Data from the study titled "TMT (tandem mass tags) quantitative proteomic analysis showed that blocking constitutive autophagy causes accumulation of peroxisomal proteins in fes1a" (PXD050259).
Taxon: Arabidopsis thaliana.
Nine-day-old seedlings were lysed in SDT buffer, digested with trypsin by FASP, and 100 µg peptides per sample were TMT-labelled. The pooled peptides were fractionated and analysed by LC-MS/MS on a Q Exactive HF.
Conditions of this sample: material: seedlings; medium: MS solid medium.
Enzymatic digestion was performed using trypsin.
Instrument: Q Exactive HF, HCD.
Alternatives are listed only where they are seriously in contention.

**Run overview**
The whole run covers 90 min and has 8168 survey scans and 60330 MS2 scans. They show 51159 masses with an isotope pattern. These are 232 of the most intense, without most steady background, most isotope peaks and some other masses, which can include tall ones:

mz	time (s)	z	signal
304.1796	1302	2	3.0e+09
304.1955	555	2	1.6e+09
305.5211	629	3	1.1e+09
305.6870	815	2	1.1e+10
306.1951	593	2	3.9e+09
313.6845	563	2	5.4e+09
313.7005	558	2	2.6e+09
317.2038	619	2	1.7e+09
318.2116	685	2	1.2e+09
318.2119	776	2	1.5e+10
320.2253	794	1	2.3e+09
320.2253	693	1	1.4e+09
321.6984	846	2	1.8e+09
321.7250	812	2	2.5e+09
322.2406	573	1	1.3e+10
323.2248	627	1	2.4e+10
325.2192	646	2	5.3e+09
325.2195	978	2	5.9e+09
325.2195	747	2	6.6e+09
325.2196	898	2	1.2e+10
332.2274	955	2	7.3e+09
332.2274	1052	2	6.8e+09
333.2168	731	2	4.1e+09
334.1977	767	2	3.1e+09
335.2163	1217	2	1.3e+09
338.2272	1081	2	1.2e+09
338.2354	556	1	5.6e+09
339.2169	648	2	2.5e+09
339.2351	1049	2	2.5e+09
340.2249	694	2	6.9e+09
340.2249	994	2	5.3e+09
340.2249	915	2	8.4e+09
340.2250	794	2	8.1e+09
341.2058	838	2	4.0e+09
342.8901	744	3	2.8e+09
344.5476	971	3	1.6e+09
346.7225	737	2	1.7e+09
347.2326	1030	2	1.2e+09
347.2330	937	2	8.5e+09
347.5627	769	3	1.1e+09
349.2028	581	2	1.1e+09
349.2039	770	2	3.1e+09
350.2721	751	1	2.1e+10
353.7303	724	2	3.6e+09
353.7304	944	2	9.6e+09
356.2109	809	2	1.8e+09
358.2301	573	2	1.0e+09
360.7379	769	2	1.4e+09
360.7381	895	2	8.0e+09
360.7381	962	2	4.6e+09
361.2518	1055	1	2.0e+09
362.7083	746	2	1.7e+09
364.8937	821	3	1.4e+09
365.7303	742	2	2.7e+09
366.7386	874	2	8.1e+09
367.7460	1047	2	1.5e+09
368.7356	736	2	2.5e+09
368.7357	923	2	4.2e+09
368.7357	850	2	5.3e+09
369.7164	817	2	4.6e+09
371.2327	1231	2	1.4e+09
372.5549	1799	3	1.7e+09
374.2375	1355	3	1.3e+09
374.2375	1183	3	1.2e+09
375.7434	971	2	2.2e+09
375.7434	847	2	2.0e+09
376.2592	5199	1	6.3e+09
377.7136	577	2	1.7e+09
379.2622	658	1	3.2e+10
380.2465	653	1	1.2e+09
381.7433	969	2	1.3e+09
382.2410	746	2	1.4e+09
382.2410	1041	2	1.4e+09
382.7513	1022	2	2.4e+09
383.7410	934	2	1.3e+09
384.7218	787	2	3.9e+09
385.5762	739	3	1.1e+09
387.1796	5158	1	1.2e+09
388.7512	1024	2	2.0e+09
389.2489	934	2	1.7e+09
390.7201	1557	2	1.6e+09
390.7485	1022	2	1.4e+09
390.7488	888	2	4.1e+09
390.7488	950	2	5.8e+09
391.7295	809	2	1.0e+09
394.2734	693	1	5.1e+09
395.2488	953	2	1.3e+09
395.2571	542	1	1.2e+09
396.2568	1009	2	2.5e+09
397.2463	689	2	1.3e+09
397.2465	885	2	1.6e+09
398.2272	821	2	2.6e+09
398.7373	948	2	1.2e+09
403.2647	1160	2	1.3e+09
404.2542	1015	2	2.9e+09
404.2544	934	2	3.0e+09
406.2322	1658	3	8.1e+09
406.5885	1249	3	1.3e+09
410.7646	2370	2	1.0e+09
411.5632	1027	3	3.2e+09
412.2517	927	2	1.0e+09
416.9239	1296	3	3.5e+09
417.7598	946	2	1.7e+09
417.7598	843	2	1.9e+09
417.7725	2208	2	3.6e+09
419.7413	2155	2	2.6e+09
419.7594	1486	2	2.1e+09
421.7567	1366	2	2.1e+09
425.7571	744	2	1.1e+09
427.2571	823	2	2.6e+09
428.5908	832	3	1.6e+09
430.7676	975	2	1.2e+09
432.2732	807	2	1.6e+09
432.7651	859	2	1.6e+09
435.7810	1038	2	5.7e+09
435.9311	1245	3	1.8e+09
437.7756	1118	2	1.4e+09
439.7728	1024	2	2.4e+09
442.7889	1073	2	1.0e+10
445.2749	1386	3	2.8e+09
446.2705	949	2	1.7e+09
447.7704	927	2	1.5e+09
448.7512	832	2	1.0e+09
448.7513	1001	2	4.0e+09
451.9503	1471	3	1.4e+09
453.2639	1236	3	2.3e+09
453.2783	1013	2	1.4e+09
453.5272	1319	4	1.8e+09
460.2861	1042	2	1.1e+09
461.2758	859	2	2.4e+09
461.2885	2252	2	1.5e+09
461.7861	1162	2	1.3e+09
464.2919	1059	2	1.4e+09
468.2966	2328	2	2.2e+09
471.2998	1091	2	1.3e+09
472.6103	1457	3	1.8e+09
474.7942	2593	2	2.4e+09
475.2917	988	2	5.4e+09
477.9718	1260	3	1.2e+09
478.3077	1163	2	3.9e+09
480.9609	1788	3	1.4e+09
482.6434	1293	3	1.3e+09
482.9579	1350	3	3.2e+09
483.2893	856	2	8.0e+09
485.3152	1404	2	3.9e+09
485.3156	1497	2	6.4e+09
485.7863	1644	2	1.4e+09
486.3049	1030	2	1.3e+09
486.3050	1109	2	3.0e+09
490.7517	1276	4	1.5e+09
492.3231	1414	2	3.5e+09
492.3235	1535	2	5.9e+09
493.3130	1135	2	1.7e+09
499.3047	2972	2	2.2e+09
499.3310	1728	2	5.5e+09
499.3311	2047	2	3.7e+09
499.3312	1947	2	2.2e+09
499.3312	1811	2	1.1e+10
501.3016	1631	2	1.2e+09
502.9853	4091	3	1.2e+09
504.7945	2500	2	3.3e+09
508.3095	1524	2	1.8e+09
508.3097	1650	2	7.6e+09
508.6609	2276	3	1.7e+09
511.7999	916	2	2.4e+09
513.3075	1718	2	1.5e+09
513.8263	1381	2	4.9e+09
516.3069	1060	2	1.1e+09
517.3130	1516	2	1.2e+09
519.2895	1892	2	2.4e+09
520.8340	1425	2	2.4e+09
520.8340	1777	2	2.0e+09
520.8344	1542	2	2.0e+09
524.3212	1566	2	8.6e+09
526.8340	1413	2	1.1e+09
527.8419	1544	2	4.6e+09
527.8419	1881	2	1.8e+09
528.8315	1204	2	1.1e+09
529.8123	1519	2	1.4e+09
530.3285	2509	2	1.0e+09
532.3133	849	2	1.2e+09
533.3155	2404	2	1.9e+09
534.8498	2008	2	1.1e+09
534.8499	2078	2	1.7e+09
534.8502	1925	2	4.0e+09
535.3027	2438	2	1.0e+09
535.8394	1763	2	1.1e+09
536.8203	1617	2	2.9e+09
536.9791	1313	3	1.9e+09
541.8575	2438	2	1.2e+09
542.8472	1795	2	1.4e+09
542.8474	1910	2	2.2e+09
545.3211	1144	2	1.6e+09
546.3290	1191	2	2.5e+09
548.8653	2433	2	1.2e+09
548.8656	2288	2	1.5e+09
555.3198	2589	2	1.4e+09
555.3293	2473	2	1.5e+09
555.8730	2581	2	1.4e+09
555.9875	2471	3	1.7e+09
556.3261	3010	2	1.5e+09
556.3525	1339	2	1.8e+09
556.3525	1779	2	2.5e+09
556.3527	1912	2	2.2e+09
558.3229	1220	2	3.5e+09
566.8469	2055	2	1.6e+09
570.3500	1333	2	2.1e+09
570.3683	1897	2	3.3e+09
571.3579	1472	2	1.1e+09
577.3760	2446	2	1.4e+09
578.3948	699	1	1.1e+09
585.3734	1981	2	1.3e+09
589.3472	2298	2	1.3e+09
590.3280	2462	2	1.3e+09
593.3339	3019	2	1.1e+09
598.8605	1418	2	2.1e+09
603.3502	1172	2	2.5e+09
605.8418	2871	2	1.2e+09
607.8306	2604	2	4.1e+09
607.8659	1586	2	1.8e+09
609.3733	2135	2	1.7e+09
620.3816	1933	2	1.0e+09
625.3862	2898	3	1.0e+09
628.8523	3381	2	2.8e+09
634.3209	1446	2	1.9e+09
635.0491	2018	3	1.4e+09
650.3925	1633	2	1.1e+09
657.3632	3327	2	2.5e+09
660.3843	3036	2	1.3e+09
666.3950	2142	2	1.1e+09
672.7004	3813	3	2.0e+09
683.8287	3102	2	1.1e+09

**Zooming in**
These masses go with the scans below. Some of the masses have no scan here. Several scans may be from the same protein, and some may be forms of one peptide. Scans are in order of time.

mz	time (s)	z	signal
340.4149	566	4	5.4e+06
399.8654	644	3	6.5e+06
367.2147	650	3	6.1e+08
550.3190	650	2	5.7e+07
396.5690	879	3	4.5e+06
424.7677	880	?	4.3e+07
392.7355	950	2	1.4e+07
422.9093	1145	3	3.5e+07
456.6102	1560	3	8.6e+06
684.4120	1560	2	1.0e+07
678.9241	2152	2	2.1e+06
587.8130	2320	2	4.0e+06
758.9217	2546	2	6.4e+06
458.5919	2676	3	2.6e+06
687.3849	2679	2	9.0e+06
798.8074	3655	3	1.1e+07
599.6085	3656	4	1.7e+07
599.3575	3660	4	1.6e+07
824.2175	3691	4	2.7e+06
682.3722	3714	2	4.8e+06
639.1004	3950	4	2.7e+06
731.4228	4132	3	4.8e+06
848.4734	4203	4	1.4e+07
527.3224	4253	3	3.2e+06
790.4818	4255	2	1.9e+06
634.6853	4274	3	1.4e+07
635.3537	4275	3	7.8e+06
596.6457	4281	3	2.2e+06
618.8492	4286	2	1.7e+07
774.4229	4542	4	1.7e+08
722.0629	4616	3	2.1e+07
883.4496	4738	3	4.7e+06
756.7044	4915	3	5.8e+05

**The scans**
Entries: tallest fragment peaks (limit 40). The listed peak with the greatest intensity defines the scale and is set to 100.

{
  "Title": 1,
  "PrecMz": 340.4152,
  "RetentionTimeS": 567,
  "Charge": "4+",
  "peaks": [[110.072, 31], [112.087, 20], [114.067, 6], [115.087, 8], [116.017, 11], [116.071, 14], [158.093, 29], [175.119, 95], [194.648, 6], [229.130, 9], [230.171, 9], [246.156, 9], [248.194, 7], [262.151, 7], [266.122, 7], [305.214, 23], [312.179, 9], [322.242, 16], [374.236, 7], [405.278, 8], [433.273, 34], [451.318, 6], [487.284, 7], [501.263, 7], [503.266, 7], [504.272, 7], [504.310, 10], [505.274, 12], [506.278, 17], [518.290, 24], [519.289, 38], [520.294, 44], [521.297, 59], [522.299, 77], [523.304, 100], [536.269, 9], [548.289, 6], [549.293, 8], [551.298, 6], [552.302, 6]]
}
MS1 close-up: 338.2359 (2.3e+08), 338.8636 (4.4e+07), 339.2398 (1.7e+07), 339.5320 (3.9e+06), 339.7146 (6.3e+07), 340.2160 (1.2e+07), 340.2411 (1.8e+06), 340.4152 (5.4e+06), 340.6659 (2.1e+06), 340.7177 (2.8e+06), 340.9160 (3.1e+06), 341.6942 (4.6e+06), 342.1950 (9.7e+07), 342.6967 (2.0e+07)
Annotated peaks: y1 +R 175.119, y2 +H 312.179, y4 +SH 536.269, y1-NH3 158.093, a2 551.298, imm(H) 110.072, imm(R-NH3) 112.087, tag ion 305.214
Hits: {"[TMTpro]-C[Carbamidomethyl]NPM[Oxidation]SHHR": 0.90}

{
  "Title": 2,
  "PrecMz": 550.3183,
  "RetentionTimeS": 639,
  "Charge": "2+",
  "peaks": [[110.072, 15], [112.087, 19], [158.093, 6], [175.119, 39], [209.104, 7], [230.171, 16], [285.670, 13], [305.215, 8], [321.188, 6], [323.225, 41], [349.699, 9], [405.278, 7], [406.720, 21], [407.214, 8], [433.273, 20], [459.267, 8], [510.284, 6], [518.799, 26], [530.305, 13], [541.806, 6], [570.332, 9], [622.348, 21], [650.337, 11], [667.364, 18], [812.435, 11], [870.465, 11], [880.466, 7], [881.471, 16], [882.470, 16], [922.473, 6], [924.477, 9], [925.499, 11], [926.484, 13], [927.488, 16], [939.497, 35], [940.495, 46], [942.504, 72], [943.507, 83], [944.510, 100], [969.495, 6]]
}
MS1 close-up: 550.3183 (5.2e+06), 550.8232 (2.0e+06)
Annotated peaks: y1 +R 175.119, y4 +GNI 459.267, y5 +A 530.305, y6 +H 667.364, b1 +[TMTpro]-Q 433.273, b2 +H 570.332, b4^2 +AG 349.699, b5 +N 812.435, b5^2 406.720, y1-NH3 158.093, y6-NH3 650.337, a1 405.278, precursor-NH3^2 541.806, imm(H) 110.072, imm(R-NH3) 112.087, tag ion 305.215
Hits: {"[TMTpro]-QHAGNIR": 0.99}

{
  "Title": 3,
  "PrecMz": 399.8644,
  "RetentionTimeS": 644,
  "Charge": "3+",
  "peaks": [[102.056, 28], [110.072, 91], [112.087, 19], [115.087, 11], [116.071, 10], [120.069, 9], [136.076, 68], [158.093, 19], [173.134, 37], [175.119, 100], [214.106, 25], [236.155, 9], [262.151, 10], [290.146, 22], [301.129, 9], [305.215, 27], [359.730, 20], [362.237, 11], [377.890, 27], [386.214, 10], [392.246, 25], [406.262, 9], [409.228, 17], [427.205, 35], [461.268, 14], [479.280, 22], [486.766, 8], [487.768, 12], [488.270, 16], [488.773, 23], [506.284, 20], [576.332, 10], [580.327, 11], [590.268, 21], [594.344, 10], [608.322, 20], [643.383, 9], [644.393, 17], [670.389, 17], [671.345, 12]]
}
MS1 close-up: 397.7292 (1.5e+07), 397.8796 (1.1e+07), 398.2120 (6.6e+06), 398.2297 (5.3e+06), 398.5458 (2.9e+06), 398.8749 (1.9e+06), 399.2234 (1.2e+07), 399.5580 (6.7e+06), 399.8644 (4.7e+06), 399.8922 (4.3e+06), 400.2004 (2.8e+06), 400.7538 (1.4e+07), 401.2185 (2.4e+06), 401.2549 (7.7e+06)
Annotated peaks: y1 +R 175.119, y2 +D 290.146, y3 +H 427.205, y3^2 214.106, y4 +Y 590.268, b1 +[TMTpro]-S 392.246, b2 +S 479.280, b3 +E 608.322, y1-NH3 158.093, b2-H2O 461.268, a3 580.327, int. YH 301.129, imm(E) 102.056, imm(H) 110.072, imm(R-NH3) 112.087, imm(Y) 136.076, tag ion 305.215
Hits: {"[TMTpro]-SSEYHDR": 0.99}

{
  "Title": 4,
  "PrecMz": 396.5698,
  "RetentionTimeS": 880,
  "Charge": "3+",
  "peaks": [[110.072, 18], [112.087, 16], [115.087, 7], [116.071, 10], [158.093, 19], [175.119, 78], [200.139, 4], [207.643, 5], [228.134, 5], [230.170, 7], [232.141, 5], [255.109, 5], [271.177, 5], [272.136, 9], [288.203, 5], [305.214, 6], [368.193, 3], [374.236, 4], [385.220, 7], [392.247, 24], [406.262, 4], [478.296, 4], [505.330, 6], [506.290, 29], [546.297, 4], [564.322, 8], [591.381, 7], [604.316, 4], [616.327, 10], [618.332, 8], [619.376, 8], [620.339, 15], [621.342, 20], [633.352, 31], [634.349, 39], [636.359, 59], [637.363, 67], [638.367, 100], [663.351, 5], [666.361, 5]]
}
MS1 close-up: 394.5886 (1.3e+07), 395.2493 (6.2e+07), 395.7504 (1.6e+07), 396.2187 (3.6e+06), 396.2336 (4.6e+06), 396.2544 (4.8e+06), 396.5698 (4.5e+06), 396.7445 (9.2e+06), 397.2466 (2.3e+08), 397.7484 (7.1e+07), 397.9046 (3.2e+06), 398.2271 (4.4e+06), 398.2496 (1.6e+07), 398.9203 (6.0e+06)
Annotated peaks: none
Hits: no confident match

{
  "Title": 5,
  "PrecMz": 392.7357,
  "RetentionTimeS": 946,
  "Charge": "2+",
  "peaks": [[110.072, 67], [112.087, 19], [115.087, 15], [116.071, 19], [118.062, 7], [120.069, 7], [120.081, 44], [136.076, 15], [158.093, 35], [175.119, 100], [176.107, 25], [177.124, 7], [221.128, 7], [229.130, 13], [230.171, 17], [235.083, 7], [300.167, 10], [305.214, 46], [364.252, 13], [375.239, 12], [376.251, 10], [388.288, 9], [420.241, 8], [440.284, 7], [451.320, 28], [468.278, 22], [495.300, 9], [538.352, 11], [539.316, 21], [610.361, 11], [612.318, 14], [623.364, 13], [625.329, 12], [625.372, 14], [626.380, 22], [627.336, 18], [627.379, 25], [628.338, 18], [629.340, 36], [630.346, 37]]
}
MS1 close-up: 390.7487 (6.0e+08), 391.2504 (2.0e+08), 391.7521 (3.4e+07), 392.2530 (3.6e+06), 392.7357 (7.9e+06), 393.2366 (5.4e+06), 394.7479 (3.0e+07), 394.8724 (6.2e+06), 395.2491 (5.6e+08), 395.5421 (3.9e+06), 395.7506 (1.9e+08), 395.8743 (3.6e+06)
Annotated peaks: none
Hits: unassigned

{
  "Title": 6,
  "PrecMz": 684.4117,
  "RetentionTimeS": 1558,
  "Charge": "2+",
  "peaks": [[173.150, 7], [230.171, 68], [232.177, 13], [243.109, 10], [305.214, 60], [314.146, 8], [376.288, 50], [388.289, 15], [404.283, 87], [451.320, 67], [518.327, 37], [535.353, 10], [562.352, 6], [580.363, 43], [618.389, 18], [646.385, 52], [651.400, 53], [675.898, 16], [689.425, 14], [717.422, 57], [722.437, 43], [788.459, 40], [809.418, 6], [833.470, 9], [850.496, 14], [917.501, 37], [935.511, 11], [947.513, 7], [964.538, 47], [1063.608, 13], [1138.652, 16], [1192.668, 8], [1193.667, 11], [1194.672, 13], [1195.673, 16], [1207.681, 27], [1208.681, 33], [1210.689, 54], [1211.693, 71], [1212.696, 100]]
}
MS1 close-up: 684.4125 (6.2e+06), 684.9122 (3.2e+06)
Annotated peaks: y1 +K[TMTpro] 451.320, y2 +E 580.363, y3 +A 651.400, y4 +A 722.437, y5 +Q 850.496, y6 +N 964.538, b1 +[TMTpro]-V 404.283, b2 +N 518.327, b3 +Q 646.385, b4 +A 717.422, b5 +A 788.459, b6 +E 917.501, y2-H2O 562.352, y5-NH3 833.470, y6-NH3 947.513, a1 376.288, a3 618.389, a4 689.425, precursor-NH3^2 675.898, int. NQ 243.109, int. NQA 314.146, tag ion 305.214
Hits: {"[TMTpro]-VNQAAEK[TMTpro]": 0.99}

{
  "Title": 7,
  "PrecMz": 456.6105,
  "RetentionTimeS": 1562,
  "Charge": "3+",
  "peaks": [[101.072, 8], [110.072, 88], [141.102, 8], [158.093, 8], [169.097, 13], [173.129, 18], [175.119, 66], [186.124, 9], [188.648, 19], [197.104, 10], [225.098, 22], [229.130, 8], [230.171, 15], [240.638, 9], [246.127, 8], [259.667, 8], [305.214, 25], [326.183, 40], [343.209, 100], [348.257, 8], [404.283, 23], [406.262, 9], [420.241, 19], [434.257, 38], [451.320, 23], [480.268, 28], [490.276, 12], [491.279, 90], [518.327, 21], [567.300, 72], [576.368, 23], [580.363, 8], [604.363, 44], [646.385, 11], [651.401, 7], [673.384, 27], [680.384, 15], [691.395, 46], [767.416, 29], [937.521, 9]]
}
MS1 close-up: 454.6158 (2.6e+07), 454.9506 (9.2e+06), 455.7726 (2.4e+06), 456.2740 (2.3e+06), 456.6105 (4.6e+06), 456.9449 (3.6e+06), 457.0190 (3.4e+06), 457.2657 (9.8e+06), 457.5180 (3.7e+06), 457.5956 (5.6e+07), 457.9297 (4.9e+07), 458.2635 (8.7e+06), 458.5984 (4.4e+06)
The same neutral mass as scan 6, at another charge and at about the same time. Shared peaks include that scan's b1, b2, b3, y1, y2 and y3.
Annotated peaks: y1 +K[TMTpro] 451.320, y2 +E 580.363, y3 +A 651.401, b1 +[TMTpro]-V 404.283, b2 +N 518.327, b3 +Q 646.385, imm(Q) 101.072, tag ion 305.214
Hits: {"[TMTpro]-VNQAAEK[TMTpro]": 0.90}
Another precursor seems to contribute: [TMTpro]-EGISISHPAR, 3+, precursor 457.60. Ions: y1 175.119, y3 343.209, y4 480.268, b2 491.279, y5 567.300, b3 604.363, y6 680.384, b4 691.395, y7 767.416, y9 937.521

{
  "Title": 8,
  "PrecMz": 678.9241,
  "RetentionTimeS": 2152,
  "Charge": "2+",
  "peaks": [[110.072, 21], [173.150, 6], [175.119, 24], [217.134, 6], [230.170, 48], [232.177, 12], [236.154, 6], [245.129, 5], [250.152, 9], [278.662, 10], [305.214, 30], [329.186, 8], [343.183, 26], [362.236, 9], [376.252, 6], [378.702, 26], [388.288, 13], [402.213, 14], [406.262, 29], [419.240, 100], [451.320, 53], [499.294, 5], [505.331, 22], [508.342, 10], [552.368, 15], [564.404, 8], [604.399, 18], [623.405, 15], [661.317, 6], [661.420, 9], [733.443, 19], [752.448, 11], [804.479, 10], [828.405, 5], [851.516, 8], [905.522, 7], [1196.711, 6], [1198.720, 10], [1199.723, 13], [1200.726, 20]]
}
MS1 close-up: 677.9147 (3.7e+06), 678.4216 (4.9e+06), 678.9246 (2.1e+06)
Annotated peaks: y1 +K[TMTpro] 451.320, y2 +T 552.368, y3 +A 623.405, y4 +E 752.448, y5 +V 851.516, b1 +[TMTpro]-T 406.262, b2 +V 505.331, b3 +V 604.399, b4 +E 733.443, b5 +A 804.479, b6 +T 905.522, tag ion 305.214
Hits: {"[TMTpro]-TVVEATK[TMTpro] with an M+1 precursor": 0.99}

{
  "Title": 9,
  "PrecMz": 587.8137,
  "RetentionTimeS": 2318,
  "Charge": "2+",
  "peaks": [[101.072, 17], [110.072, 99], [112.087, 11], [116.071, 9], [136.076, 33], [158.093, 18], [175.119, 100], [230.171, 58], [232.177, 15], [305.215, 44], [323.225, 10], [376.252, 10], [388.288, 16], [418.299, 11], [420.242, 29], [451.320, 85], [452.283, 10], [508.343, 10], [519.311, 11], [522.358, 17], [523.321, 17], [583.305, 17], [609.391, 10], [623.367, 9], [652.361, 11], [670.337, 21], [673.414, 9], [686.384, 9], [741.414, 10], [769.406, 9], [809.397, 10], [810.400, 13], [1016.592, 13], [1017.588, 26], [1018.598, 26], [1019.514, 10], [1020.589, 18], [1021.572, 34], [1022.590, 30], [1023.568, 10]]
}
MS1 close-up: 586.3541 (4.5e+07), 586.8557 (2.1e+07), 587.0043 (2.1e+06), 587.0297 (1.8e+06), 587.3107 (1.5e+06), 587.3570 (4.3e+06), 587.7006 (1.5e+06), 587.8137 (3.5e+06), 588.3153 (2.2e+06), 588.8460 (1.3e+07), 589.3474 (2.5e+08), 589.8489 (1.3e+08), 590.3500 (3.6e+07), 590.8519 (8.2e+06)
Annotated peaks: y1 +R 175.119, b1 +[TMTpro]-F 452.283, b2 +A 523.321, b3 +Y 686.384, y1-NH3 158.093, imm(Q) 101.072, imm(R-NH3) 112.087, imm(Y) 136.076, tag ion 305.215
Hits: {"[TMTpro]-FAYQADR": 0.25}

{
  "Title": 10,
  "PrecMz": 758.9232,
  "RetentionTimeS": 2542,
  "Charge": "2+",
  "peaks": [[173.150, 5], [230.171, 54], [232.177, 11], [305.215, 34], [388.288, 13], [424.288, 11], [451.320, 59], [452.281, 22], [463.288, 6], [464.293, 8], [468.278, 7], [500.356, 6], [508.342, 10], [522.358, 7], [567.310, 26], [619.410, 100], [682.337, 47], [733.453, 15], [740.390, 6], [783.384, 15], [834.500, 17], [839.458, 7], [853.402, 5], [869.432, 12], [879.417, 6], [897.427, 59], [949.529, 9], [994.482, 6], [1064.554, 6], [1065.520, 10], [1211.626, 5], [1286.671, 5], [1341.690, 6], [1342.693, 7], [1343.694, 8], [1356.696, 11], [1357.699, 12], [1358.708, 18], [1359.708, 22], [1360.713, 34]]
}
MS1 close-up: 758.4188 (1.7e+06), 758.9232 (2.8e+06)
Annotated peaks: y1 +K[TMTpro] 451.320, y2 +A 522.358, y3 +P 619.410, y4 +N 733.453, y5 +T 834.500, y6 +D 949.529, y7 +D 1064.554, b1 +[TMTpro]-F 452.281, b2 +D 567.310, b3 +D 682.337, b4 +T 783.384, b5 +N 897.427, b6 +P 994.482, b7 +A 1065.520, b5-H2O 879.417, a1 424.288, a5 869.432, tag ion 305.215
Hits: {"[TMTpro]-FDDTNPAK[TMTpro] with an M+1 precursor": 0.99}

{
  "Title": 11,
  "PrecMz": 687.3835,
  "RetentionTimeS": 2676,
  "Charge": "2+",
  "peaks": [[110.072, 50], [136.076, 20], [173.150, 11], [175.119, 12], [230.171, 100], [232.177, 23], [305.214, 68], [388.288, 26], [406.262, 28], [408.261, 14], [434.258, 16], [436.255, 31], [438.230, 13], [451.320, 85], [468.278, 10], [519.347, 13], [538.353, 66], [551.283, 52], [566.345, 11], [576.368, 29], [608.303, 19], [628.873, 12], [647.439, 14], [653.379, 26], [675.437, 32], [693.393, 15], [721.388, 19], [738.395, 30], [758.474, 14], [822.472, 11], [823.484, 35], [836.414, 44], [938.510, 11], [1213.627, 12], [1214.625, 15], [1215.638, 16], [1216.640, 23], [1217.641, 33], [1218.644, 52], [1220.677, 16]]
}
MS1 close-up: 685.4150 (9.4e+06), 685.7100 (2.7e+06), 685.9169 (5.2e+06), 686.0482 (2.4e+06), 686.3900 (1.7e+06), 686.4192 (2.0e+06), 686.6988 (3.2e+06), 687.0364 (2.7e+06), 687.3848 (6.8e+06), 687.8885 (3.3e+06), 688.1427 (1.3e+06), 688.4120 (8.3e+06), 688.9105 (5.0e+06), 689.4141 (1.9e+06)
Annotated peaks: y1 +K[TMTpro] 451.320, y2 +S 538.353, y3 +D 653.379, y5 +GI 823.484, y6 +D 938.510, b1 +[TMTpro]-M 436.255, b2 +D 551.283, b3 +G 608.303, b4 +I 721.388, b5 +D 836.414, a1 408.261, a4 693.393, tag ion 305.214
Hits: {"[TMTpro]-MDGIDSK[TMTpro]": 0.99}

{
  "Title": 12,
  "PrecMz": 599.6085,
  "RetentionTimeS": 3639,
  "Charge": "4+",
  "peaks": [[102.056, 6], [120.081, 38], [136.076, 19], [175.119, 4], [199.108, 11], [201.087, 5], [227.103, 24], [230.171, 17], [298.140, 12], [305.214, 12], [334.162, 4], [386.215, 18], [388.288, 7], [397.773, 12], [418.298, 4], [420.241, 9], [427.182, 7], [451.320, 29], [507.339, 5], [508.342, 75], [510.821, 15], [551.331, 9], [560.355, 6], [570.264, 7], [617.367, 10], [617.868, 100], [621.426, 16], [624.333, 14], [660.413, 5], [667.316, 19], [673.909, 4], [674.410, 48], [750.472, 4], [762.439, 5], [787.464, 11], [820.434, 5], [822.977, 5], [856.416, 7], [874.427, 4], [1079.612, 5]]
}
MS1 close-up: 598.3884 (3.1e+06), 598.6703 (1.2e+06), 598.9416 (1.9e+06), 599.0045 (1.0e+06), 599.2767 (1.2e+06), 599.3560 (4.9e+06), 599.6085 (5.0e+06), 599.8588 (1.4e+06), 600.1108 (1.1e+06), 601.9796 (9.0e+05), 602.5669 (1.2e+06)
Annotated peaks: y1 +K[TMTpro] 451.320, y2 +G 508.342, y3 +I 621.426, y4 +E 750.472, b2^2 +[TMTpro]-GK[TMTpro] 397.773, b4^2 +PE 510.821, b5^2 +V 560.355, b6^2 +D 617.868, b7^2 +L 674.410, b9^2 +PE 787.464, b10^2 +A 822.977, int. PE-CO 199.108, int. EA 201.087, int. PE 227.103, int. PEA 298.140, int. PEAE 427.182, imm(E) 102.056, tag ion 305.214
Hits: {"[TMTpro]-GK[TMTpro]PEVDLPEAEIGK[TMTpro] with an M+1 precursor": 0.99}

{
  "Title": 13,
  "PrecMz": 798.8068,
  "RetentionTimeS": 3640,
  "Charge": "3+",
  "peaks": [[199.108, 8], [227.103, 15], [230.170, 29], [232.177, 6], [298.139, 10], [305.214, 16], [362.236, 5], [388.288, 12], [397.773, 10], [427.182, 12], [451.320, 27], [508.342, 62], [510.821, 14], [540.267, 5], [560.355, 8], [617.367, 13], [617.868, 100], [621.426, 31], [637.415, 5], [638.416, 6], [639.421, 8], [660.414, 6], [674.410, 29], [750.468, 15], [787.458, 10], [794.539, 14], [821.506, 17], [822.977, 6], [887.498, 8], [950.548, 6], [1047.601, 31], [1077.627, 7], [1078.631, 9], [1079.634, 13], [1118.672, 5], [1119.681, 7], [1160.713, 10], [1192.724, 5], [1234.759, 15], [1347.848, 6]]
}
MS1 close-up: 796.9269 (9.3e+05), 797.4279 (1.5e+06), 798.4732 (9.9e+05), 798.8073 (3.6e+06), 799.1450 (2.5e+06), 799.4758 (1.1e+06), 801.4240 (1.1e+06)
Annotated peaks: y1 +K[TMTpro] 451.320, y2 +G 508.342, y3 +I 621.426, y4 +E 750.468, y5 +A 821.506, y6 +E 950.548, y7 +P 1047.601, b1 +[TMTpro]-G 362.236, b2 +K[TMTpro] 794.539, b2^2 397.773, b4^2 +PE 510.821, b5^2 +V 560.355, b6^2 +D 617.868, b7^2 +L 674.410, b9^2 +PE 787.458, b10^2 +A 822.977, b11^2 +E 887.498, int. PE-CO 199.108, int. PE 227.103, int. PEA 298.139, int. PEAE 427.182, int. PEAEI 540.267, tag ion 305.214
Hits: {"[TMTpro]-GK[TMTpro]PEVDLPEAEIGK[TMTpro]": 0.99}

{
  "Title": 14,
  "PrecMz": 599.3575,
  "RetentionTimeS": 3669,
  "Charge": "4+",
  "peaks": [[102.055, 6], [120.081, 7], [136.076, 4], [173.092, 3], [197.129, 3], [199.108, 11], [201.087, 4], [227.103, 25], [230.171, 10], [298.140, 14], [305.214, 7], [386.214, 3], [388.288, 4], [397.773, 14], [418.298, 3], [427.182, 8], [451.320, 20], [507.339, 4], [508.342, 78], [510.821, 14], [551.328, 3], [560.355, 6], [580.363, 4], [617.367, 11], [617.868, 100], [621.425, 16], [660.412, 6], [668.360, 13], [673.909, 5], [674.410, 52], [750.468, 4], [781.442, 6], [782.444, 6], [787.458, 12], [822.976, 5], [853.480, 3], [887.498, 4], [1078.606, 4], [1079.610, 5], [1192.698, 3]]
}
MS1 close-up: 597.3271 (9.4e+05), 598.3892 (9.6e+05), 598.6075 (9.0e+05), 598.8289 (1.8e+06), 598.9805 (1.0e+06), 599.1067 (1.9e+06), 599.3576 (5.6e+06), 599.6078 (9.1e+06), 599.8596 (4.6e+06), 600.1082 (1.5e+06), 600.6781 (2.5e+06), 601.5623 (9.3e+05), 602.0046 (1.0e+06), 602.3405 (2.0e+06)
Same neutral mass as scan 13, at another charge and at about the same time. Shared peaks include that scan's b7^2, b9^2, b10^2, b11^2, y1, y2, y3 and y4.
Annotated peaks: y1 +K[TMTpro] 451.320, y2 +G 508.342, y3 +I 621.425, y4 +E 750.468, b2^2 +[TMTpro]-GK[TMTpro] 397.773, b4^2 +PE 510.821, b5^2 +V 560.355, b6^2 +D 617.868, b7^2 +L 674.410, b9^2 +PE 787.458, b10^2 +A 822.976, b11^2 +E 887.498, int. EA-CO 173.092, int. PE-CO 199.108, int. EA 201.087, int. PE 227.103, int. PEA 298.140, int. PEAE 427.182, imm(E) 102.055, tag ion 305.214
Hits: {"[TMTpro]-GK[TMTpro]PEVDLPEAEIGK[TMTpro]": 0.99}

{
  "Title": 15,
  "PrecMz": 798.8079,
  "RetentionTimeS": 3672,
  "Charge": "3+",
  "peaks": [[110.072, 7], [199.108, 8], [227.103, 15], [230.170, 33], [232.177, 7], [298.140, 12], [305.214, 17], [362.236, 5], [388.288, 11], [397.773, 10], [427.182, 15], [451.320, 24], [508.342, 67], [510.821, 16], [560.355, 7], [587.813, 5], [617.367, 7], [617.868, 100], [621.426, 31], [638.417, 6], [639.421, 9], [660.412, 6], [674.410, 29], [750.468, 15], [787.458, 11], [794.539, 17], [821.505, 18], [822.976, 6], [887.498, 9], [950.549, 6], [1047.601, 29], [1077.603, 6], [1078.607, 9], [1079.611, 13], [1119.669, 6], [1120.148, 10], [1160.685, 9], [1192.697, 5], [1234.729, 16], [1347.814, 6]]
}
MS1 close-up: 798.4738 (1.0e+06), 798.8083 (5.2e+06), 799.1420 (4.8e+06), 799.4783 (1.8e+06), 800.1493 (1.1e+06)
The same neutral mass as scan 14, at another charge and at about the same time. Shared peaks include scan 14's b7^2, b9^2, b10^2, b11^2, y1, y2, y3 and y4.
Annotated peaks: y1 +K[TMTpro] 451.320, y2 +G 508.342, y3 +I 621.426, y4 +E 750.468, y5 +A 821.505, y6 +E 950.549, y7 +P 1047.601, y8 +L 1160.685, b1 +[TMTpro]-G 362.236, b2 +K[TMTpro] 794.539, b2^2 397.773, b4^2 +PE 510.821, b5^2 +V 560.355, b6 +D 1234.729, b6^2 617.868, b7 +L 1347.814, b7^2 674.410, b9^2 +PE 787.458, b10^2 +A 822.976, b11^2 +E 887.498, int. PE-CO 199.108, int. PE 227.103, int. PEA 298.140, int. PEAE 427.182, tag ion 305.214
Hits: {"[TMTpro]-GK[TMTpro]PEVDLPEAEIGK[TMTpro]": 0.99}

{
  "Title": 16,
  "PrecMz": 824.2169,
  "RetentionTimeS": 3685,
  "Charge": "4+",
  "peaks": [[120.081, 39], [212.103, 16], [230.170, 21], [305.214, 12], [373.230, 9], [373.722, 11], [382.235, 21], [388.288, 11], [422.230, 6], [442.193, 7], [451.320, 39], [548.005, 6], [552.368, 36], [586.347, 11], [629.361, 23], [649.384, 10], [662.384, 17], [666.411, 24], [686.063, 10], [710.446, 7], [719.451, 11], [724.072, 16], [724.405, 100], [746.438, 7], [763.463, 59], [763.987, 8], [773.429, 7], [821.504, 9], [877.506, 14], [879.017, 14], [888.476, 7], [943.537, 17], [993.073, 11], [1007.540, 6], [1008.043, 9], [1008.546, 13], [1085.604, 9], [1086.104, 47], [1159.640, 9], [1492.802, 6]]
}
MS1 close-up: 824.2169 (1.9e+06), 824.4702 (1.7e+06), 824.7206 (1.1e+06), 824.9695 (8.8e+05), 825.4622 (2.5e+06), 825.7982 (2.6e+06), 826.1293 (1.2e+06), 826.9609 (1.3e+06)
Annotated peaks: y1 +K[TMTpro] 451.320, y2 +T 552.368, y3 +N 666.411, y4 +P 763.463, y4^2 382.235, y5 +N 877.506, b5^2 763.987, b6^2 +D 821.504, b6^3 548.005, b7^2 +D 879.017, b7^3 586.347, b8^2 +E 943.537, b8^3 629.361, b9^2 +V 993.073, b9^3 662.384, b10^3 +A 686.063, b11^2 +D 1086.104, b11^3 724.405, b12^2 +F 1159.640, b12^3 773.429, y3-NH3 649.384, y4-NH3 746.438, y4-H2O^2 373.230, y4-NH3^2 373.722, int. NP 212.103, imm(F) 120.081, tag ion 305.214
Hits: {"[TMTpro]-K[TMTpro]K[TMTpro]LEDDDEVADFVNPNTK[TMTpro]": 0.99}

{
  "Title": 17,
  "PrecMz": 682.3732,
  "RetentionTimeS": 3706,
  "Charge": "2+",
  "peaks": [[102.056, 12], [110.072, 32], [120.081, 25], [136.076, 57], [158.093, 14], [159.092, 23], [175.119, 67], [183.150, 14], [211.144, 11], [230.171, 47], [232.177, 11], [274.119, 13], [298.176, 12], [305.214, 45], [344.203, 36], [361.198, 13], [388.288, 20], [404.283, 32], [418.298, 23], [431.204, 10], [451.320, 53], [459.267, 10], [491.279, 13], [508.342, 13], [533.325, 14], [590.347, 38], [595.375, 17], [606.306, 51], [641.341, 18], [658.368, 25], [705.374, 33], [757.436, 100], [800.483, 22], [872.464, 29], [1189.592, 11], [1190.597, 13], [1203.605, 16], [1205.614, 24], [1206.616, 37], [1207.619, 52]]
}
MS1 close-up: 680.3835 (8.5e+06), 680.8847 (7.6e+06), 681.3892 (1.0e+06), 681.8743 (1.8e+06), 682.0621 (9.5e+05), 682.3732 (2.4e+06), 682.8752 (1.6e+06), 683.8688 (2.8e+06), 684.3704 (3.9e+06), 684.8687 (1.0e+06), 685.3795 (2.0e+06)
Annotated peaks: y1 +R 175.119, y2 +W 361.198, y5 +PLS 658.368, y6 +V 757.436, y7 +D 872.464, b2 +[TMTpro]-AD 491.279, b3 +D 606.306, b4 +V 705.374, y1-NH3 158.093, y3-NH3 431.204, y5-NH3 641.341, int. PLS 298.176, imm(W) 159.092, tag ion 305.214
Hits: {"[TMTpro]-ADDVPLSWR with an M+1 precursor": 0.99}

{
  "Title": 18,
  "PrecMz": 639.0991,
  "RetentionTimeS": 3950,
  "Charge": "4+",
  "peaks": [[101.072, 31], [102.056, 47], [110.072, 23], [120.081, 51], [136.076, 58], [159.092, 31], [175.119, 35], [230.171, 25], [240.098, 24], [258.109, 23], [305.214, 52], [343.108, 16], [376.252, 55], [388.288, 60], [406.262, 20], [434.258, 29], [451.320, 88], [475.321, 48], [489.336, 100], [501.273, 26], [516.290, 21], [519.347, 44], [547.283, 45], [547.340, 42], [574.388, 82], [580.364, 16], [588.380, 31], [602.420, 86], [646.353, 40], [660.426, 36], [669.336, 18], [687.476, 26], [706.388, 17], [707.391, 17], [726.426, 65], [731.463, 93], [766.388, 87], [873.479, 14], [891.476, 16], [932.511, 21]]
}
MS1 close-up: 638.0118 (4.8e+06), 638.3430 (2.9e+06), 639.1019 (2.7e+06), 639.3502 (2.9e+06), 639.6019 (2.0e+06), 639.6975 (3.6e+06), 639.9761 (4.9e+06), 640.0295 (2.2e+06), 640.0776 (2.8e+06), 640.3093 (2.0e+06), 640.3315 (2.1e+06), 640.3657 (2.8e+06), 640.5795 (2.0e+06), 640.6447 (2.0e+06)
Annotated peaks: y1 +K[TMTpro] 451.320, y2 +H 588.380, y5 +SQE 932.511, b1 +[TMTpro]-A 376.252, b2 +L 489.336, b3 +L 602.420, b4 +E 731.463, imm(Q) 101.072, imm(E) 102.056, imm(H) 110.072, imm(Y) 136.076, tag ion 305.214
Hits: {"[TMTpro]-ALLEQEAAYNTLSQEHK[TMTpro]": 0.90}
Another precursor seems to contribute: [TMTpro]-AVVIGQGDNLVGEVSR, 3+, precursor 639.70. Ions: y1 175.119, b2 475.321, y5 547.283, b3 574.388, y6 646.353, b4 687.476, y8 873.479

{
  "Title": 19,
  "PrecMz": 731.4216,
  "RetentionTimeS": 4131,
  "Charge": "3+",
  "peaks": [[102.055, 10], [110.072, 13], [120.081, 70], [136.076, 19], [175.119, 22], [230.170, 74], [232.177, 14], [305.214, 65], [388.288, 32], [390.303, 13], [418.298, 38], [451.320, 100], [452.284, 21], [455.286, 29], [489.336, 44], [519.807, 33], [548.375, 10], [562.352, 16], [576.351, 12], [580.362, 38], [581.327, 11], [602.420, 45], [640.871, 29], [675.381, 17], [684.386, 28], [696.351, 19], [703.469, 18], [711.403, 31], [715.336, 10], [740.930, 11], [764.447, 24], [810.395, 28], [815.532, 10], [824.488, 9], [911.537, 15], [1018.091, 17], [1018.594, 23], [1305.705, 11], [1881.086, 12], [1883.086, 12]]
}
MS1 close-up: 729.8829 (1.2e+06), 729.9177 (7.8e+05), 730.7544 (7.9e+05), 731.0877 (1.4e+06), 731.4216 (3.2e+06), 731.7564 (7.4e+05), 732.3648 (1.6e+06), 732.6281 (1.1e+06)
Annotated peaks: y1 +K[TMTpro] 451.320, y2 +E 580.362, y3 +M 711.403, y4 +L 824.488, b3^2 +[TMTpro]-K[TMTpro]GD 455.286, b4^2 +E 519.807, b5^2 +I 576.351, b6^2 +E 640.871, b7^2 +S 684.386, b8^2 +L 740.930, y2-H2O 562.352, b7-H2O^2 675.381, imm(E) 102.055, tag ion 305.214
Hits: {"[TMTpro]-K[TMTpro]GDEIESLMEK[TMTpro] with an M+1 precursor": 0.99}

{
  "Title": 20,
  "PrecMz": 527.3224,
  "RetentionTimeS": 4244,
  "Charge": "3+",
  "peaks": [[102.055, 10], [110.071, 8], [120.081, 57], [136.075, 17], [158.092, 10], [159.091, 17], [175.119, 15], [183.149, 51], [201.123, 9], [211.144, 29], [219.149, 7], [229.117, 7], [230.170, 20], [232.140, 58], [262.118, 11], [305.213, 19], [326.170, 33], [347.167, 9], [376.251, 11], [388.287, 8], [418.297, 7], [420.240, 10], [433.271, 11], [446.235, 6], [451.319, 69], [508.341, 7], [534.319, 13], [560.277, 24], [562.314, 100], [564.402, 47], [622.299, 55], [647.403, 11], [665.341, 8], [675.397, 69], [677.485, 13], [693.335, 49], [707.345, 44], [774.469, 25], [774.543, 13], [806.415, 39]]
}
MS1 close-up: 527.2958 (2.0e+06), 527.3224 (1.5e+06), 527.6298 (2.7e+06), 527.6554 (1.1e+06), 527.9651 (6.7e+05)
Annotated peaks: y1 +K[TMTpro] 451.319, y2 +L 564.402, y3 +L 677.485, y4 +P 774.543, b1 +[TMTpro]-D 420.240, b3 +SD 622.299, b4 +A 693.335, b5 +I 806.415, a4 665.341, tag ion 305.213
Hits: {"[TMTpro]-DSDAIPLLK[TMTpro]": 0.99}
Another precursor seems to contribute: [TMTpro]-AGEIVVFNVDGR, 3+, precursor 527.30. Ions: y1 175.119, y2 232.140, y3 347.167, b2 433.271, y4 446.235, y5 560.277, b3 562.314, b4 675.397, y6 707.345, b5 774.469

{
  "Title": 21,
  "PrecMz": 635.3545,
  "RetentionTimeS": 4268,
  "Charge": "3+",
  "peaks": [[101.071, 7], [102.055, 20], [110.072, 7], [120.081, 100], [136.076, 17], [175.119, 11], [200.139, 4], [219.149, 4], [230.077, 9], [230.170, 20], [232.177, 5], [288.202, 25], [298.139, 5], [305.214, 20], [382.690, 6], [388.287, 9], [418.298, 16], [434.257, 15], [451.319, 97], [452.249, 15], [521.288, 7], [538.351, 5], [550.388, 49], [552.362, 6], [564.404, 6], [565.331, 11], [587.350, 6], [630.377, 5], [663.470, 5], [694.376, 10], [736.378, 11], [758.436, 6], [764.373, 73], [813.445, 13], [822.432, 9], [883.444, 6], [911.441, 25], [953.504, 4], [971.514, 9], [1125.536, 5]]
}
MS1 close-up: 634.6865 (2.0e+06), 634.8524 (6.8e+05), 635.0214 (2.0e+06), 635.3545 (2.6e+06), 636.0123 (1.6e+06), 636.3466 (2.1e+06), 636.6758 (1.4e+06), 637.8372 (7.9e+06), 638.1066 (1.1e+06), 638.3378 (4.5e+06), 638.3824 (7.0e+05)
Annotated peaks: y1 +K[TMTpro] 451.319, y2 +V 550.388, y3 +L 663.470, b1 +[TMTpro]-E 434.257, b2 +S 521.288, b4 +NE 764.373, b5 +F 911.441, b7 +VD 1125.536, a4 736.378, a5 883.444, int. DN 230.077, imm(E) 102.055, imm(F) 120.081, tag ion 305.214
Hits: {"[TMTpro]-ESNEFVDNLVK[TMTpro] with an M+2 precursor": 0.95}

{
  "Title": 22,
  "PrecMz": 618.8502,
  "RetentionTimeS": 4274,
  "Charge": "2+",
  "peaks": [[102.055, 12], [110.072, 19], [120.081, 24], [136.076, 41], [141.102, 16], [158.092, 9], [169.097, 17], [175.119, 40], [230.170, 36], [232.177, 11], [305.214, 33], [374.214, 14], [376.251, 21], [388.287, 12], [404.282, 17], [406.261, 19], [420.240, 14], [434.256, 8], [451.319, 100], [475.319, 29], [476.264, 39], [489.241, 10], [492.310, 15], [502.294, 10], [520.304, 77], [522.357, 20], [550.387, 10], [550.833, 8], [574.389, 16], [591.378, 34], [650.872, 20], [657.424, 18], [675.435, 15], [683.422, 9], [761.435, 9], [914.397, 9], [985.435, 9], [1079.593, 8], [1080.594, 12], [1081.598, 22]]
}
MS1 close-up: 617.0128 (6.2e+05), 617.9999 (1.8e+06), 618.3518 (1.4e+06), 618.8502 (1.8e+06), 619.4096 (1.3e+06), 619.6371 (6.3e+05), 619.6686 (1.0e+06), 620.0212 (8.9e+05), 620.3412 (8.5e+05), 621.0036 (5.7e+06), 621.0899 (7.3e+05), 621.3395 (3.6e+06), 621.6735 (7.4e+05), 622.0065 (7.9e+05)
Annotated peaks: y1 +R 175.119, y4 +MGL 476.264, b1 +[TMTpro]-V 404.282, b4 +LED 761.435, y1-NH3 158.092, imm(E) 102.055, tag ion 305.214
Hits: {"[TMTpro]-VLEDMGLR": 0.90}

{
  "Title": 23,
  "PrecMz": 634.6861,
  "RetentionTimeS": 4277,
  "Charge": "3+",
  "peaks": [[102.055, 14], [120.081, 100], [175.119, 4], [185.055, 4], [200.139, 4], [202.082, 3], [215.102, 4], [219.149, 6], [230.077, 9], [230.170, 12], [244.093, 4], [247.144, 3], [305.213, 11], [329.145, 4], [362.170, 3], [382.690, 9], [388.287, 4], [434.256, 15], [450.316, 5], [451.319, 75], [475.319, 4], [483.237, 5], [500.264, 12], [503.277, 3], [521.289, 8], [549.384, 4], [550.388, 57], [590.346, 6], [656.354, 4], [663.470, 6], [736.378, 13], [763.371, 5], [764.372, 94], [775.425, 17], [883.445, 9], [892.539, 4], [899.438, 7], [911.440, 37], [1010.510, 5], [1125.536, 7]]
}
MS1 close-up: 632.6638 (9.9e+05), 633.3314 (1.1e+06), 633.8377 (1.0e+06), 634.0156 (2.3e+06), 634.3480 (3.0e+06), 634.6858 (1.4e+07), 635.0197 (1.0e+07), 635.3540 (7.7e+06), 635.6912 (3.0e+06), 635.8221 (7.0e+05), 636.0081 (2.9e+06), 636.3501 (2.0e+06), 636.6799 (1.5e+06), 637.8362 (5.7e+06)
Annotated peaks: y1 +K[TMTpro] 451.319, y2 +V 550.388, y3 +L 663.470, y5 +DN 892.539, b1 +[TMTpro]-E 434.256, b2 +S 521.289, b4 +NE 764.372, b5 +F 911.440, b6 +V 1010.510, b7 +D 1125.536, b2-H2O 503.277, a4 736.378, a5 883.445, int. SN 202.082, int. VD 215.102, int. FV-CO 219.149, int. DN 230.077, int. NE 244.093, int. FV 247.144, int. VDN 329.145, int. FVD 362.170, imm(E) 102.055, imm(F) 120.081, tag ion 305.213
Hits: {"[TMTpro]-ESNEFVDNLVK[TMTpro]": 0.99}
Another precursor seems to contribute: [TMTpro]-GLDQGILGGEGVPPMR, 3+, precursor 634.01. Ions: y1 175.119, b2 475.319, y4 500.264, b3 590.346, y6 656.354, b5 775.425, y9 899.438

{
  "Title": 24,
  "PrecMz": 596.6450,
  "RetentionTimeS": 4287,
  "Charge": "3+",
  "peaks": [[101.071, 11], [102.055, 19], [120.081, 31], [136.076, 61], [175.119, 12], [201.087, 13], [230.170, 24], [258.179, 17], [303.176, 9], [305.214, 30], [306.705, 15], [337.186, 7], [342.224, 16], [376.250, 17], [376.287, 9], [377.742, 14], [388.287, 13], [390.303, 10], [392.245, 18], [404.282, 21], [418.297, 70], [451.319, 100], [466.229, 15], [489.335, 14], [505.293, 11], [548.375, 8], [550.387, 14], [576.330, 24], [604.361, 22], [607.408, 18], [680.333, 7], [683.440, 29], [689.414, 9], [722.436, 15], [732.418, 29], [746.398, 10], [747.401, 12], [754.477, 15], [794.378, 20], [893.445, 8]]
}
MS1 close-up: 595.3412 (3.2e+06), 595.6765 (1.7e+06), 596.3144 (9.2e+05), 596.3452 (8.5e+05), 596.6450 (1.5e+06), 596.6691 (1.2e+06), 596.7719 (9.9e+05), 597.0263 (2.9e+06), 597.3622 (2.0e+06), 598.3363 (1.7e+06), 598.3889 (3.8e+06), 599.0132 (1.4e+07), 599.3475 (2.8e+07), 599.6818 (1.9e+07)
Annotated peaks: y1 +R 175.119, y2 +Q 303.176, y5 +FTE 680.333, y6 +N 794.378, y7 +V 893.445, b1 +[TMTpro]-A 376.250, b2 +L 489.335, b3 +D 604.361, b4 +Q 732.418, imm(Q) 101.071, imm(E) 102.055, imm(F) 120.081, imm(Y) 136.076, tag ion 305.214
Hits: {"[TMTpro]-ALDQYVNFTEQR": 0.99}

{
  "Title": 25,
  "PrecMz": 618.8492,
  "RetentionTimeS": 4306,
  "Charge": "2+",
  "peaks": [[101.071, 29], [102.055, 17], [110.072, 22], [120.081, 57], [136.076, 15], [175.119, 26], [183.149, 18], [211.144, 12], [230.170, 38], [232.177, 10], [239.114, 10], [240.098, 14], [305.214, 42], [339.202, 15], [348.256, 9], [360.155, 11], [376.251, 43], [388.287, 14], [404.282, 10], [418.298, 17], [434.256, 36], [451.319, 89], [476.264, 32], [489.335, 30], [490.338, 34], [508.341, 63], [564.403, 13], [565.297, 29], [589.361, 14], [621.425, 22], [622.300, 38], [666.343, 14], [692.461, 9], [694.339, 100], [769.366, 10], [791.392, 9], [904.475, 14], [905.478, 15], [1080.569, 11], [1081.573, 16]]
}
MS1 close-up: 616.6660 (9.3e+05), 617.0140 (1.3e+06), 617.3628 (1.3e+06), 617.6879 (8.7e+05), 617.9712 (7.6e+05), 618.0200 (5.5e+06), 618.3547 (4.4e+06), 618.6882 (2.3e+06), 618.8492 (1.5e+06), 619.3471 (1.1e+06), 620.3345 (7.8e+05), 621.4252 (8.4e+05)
Same precursor as scan 22. The peaks in common include scan 22's b1, y1 and y4.
Annotated peaks: y1 +R 175.119, y4 +MGL 476.264, b1 +[TMTpro]-V 404.282, imm(E) 102.055, tag ion 305.214
Hits: {"[TMTpro]-VLEDMGLR": 0.90}
Another precursor seems to contribute: [TMTpro]-EMEPLQQALGK[TMTpro], 3+, precursor 618.02. Ions: y1 451.319, y2 508.341, b2 565.297, y3 621.425, y4 692.461, b3 694.339, b4 791.392, b5 904.475

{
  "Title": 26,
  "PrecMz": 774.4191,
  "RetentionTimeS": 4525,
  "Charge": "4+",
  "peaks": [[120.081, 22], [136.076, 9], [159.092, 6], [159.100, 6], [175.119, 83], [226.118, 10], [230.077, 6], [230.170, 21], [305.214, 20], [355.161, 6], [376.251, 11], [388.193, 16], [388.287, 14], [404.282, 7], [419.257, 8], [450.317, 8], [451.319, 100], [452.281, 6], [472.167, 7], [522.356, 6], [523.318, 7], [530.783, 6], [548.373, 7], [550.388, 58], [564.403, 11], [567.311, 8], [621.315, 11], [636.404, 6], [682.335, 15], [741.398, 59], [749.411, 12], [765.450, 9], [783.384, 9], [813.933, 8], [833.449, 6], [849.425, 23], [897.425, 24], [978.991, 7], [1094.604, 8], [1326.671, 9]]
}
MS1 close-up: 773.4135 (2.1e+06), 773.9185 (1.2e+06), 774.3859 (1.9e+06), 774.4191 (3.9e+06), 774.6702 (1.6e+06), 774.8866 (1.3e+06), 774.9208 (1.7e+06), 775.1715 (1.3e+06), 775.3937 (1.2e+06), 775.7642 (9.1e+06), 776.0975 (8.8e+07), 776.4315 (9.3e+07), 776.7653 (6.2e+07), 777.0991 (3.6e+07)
Annotated peaks: y1 +K[TMTpro] 451.319, y2 +V 550.388, b1 +[TMTpro]-F 452.281, b2 +D 567.311, b3 +D 682.335, b4 +T 783.384, b5 +N 897.425, b8^2 +PAK[TMTpro] 749.411, b9^2 +E 813.933, b12^2 +SNE 978.991, int. DN 230.077, imm(F) 120.081, tag ion 305.214
Hits: {"[TMTpro]-FDDTNPAK[TMTpro]ESNEFVDNLVK[TMTpro]": 0.99}

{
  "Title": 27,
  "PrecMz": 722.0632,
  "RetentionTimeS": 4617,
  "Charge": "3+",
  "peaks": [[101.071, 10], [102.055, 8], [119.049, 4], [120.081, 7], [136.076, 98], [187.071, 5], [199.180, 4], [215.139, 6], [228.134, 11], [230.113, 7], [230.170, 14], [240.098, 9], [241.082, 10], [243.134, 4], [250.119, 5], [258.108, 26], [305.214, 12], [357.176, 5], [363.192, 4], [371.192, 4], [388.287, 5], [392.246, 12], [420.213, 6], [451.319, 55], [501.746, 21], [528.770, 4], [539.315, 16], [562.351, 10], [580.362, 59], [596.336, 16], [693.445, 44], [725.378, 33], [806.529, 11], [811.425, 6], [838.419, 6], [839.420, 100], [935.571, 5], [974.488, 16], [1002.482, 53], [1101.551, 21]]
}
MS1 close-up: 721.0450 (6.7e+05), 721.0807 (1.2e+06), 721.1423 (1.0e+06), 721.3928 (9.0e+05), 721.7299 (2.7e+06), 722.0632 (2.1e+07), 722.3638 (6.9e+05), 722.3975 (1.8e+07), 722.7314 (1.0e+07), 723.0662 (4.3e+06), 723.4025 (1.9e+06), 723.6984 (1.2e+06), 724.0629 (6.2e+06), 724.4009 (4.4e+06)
Annotated peaks: y1 +K[TMTpro] 451.319, y2 +E 580.362, y3 +I 693.445, y4 +I 806.529, y5 +E 935.571, b1 +[TMTpro]-S 392.246, b2 +F 539.315, b3 +G 596.336, b4 +E 725.378, b5 +N 839.420, b6 +Y 1002.482, b7 +V 1101.551, y2-H2O 562.351, a5 811.425, a6 974.488, int. GE 187.071, int. EI-CO 215.139, int. VQ 228.134, int. QE-CO 230.113, int. QE-H2O 240.098, int. EI 243.134, int. QE 258.108, int. VQE 357.176, int. QEI 371.192, imm(Q) 101.071, imm(E) 102.055, imm(F) 120.081, imm(Y) 136.076, tag ion 305.214
Hits: {"[TMTpro]-SFGENYVQEIIEK[TMTpro]": 0.99}

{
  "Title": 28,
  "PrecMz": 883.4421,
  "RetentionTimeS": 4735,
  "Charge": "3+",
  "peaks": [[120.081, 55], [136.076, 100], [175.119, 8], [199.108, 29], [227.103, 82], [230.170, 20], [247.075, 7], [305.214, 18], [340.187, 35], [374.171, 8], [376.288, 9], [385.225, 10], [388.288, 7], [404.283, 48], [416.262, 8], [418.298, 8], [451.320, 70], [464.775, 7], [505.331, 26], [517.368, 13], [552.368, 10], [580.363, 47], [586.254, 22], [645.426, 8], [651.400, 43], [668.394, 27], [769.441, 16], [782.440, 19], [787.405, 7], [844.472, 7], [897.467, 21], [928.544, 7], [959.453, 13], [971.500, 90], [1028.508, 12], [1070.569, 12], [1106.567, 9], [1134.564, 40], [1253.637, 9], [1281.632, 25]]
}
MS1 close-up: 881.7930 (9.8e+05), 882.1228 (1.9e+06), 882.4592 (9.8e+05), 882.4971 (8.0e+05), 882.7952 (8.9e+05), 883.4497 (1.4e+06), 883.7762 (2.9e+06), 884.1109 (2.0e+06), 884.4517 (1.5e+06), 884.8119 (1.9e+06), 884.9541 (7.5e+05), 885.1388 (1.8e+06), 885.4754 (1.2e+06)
Annotated peaks: y1 +K[TMTpro] 451.320, y2 +E 580.363, y3 +A 651.400, y4 +M 782.440, y5 +D 897.467, y6 +M 1028.508, b1 +[TMTpro]-V 404.283, b2 +T 505.331, b3 +Y 668.394, b4 +T 769.441, b6 +SD 971.500, b7 +Y 1134.564, b8 +F 1281.632, a1 376.288, a7 1106.567, a8 1253.637, int. PE-CO 199.108, int. PE 227.103, int. MD 247.075, int. PEL 340.187, int. FPE 374.171, int. PELMD 586.254, imm(F) 120.081, imm(Y) 136.076, tag ion 305.214
Hits: {"[TMTpro]-VTYTSDYFPELMDMAEK[TMTpro]": 0.99}

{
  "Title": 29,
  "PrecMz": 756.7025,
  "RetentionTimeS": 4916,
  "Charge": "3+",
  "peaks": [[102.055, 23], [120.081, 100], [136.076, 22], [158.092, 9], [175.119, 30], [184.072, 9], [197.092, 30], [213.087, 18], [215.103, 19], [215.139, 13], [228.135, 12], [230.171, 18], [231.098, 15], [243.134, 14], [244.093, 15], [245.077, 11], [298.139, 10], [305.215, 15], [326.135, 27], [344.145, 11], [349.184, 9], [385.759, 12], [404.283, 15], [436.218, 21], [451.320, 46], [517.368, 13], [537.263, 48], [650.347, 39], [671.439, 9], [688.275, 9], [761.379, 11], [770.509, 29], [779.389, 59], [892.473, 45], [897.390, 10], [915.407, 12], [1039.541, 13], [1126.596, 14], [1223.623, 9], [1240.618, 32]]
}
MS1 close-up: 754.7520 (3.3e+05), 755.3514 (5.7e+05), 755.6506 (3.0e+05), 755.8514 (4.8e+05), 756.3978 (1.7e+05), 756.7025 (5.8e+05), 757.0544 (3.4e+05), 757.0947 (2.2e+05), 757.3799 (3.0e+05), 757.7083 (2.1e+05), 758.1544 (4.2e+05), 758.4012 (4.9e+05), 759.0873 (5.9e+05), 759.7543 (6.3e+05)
Annotated peaks: y1 +R 175.119, y3 +SS 349.184, y4 +S 436.218, y5 +T 537.263, y6 +I 650.347, y7 +E 779.389, y8 +I 892.473, y9 +F 1039.541, y11 +NS 1240.618, b2 +[Acetyl]-AT 215.103, b3 +E 344.145, b6 +TNE 688.275, b8 +NL 915.407, y1-NH3 158.092, y7-H2O 761.379, b2-H2O 197.092, b3-H2O 326.135, b8-H2O 897.390, int. TE-H2O 213.087, int. IT 215.139, int. NL 228.135, int. TE 231.098, int. IE 243.134, int. NE 244.093, imm(E) 102.055, imm(F) 120.081
Hits: {"[Acetyl]-ATETNENLINSFIEITSSSR": 0.99}

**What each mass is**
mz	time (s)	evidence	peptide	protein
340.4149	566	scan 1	[TMTpro]-C[Carbamidomethyl]NPM[Oxidation]SHHR	At5g26710
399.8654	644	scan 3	[TMTpro]-SSEYHDR	At5g26710
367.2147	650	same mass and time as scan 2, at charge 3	[TMTpro]-QHAGNIR	PUX5
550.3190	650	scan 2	[TMTpro]-QHAGNIR	PUX5
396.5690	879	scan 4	not assigned	-
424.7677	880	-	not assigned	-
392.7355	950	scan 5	not assigned	-
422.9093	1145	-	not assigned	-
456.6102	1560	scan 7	[TMTpro]-VNQAAEK[TMTpro]	Pyridoxal phosphate homeostasis protein (Q944L8)
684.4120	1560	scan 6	[TMTpro]-VNQAAEK[TMTpro]	Pyridoxal phosphate homeostasis protein (Q944L8)
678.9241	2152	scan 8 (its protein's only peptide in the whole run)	[TMTpro]-TVVEATK[TMTpro] with an M+1 precursor	NAB domain-containing protein (A0A5S9WRX0) (rests on one peptide)
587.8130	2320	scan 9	[TMTpro]-FAYQADR (only a guess)	SMC3, if the peptide is right
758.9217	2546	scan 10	[TMTpro]-FDDTNPAK[TMTpro] with an M+1 precursor	At5g26710
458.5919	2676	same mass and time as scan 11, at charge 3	[TMTpro]-MDGIDSK[TMTpro]	At5g26710
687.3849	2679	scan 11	[TMTpro]-MDGIDSK[TMTpro]	At5g26710
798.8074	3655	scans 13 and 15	[TMTpro]-GK[TMTpro]PEVDLPEAEIGK[TMTpro]	At5g26710
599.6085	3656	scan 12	[TMTpro]-GK[TMTpro]PEVDLPEAEIGK[TMTpro] with an M+1 precursor	At5g26710
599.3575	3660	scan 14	[TMTpro]-GK[TMTpro]PEVDLPEAEIGK[TMTpro]	At5g26710
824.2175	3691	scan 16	[TMTpro]-K[TMTpro]K[TMTpro]LEDDDEVADFVNPNTK[TMTpro]	At5g26710
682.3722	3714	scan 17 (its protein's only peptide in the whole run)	[TMTpro]-ADDVPLSWR with an M+1 precursor	APS3 (or a close relative) (rests on one peptide)
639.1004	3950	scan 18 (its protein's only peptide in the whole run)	[TMTpro]-ALLEQEAAYNTLSQEHK[TMTpro]	NAB domain-containing protein (A0A5S9WRX0) (rests on one peptide)
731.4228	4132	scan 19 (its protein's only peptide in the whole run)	[TMTpro]-K[TMTpro]GDEIESLMEK[TMTpro] with an M+1 precursor	NAB domain-containing protein (A0A5S9WRX0) (rests on one peptide)
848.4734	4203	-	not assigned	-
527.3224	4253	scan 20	[TMTpro]-DSDAIPLLK[TMTpro]	SMC3
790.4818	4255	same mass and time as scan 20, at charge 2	[TMTpro]-DSDAIPLLK[TMTpro]	SMC3
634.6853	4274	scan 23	[TMTpro]-ESNEFVDNLVK[TMTpro]	At5g26710
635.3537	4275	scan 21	[TMTpro]-ESNEFVDNLVK[TMTpro] with an M+2 precursor	At5g26710
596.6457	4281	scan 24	[TMTpro]-ALDQYVNFTEQR	SMC3
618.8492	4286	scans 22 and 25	[TMTpro]-VLEDMGLR	At5g26710
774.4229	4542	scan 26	[TMTpro]-FDDTNPAK[TMTpro]ESNEFVDNLVK[TMTpro]	At5g26710
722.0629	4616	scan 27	[TMTpro]-SFGENYVQEIIEK[TMTpro]	Pyridoxal phosphate homeostasis protein (Q944L8)
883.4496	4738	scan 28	[TMTpro]-VTYTSDYFPELMDMAEK[TMTpro]	At5g26710
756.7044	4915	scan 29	[Acetyl]-ATETNENLINSFIEITSSSR	PUX5

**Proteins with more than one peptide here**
- Scans 1, 3, 10, 11, 12, 13, 14, 15, 16, 21, 22, 23, 25, 26 and 28: 10 peptides of Glutamate--tRNA ligase, cytoplasmic (At5g26710, O82462). These scans cover residues 200-213, 252-270, 282-298, 320-326, 375-382, 412-418, 425-432 and 649-666 of its 719 residues.
- Scans 2 and 29: 2 peptides of Plant UBX domain-containing protein 5 (PUX5, Q7Y175). These scans cover residues 2-21 and 130-136 of its 421 residues.
- Scans 6, 7 and 27: 2 peptides of Pyridoxal phosphate homeostasis protein (At1g11930, Q944L8). These scans cover residues 34-40 and 72-84 of its 257 residues.
- Scans 8, 18 and 19: 3 peptides of NAB domain-containing protein (At1g64330, A0A5S9WRX0). These scans cover residues 266-282, 354-364 and 454-460 of its 555 residues.
- Scans 20 and 24: 2 peptides of Structural maintenance of chromosomes protein 3 (SMC3, Q56YN8). These scans cover residues 594-602 and 976-987 of its 1204 residues. Scan 9 may belong here too.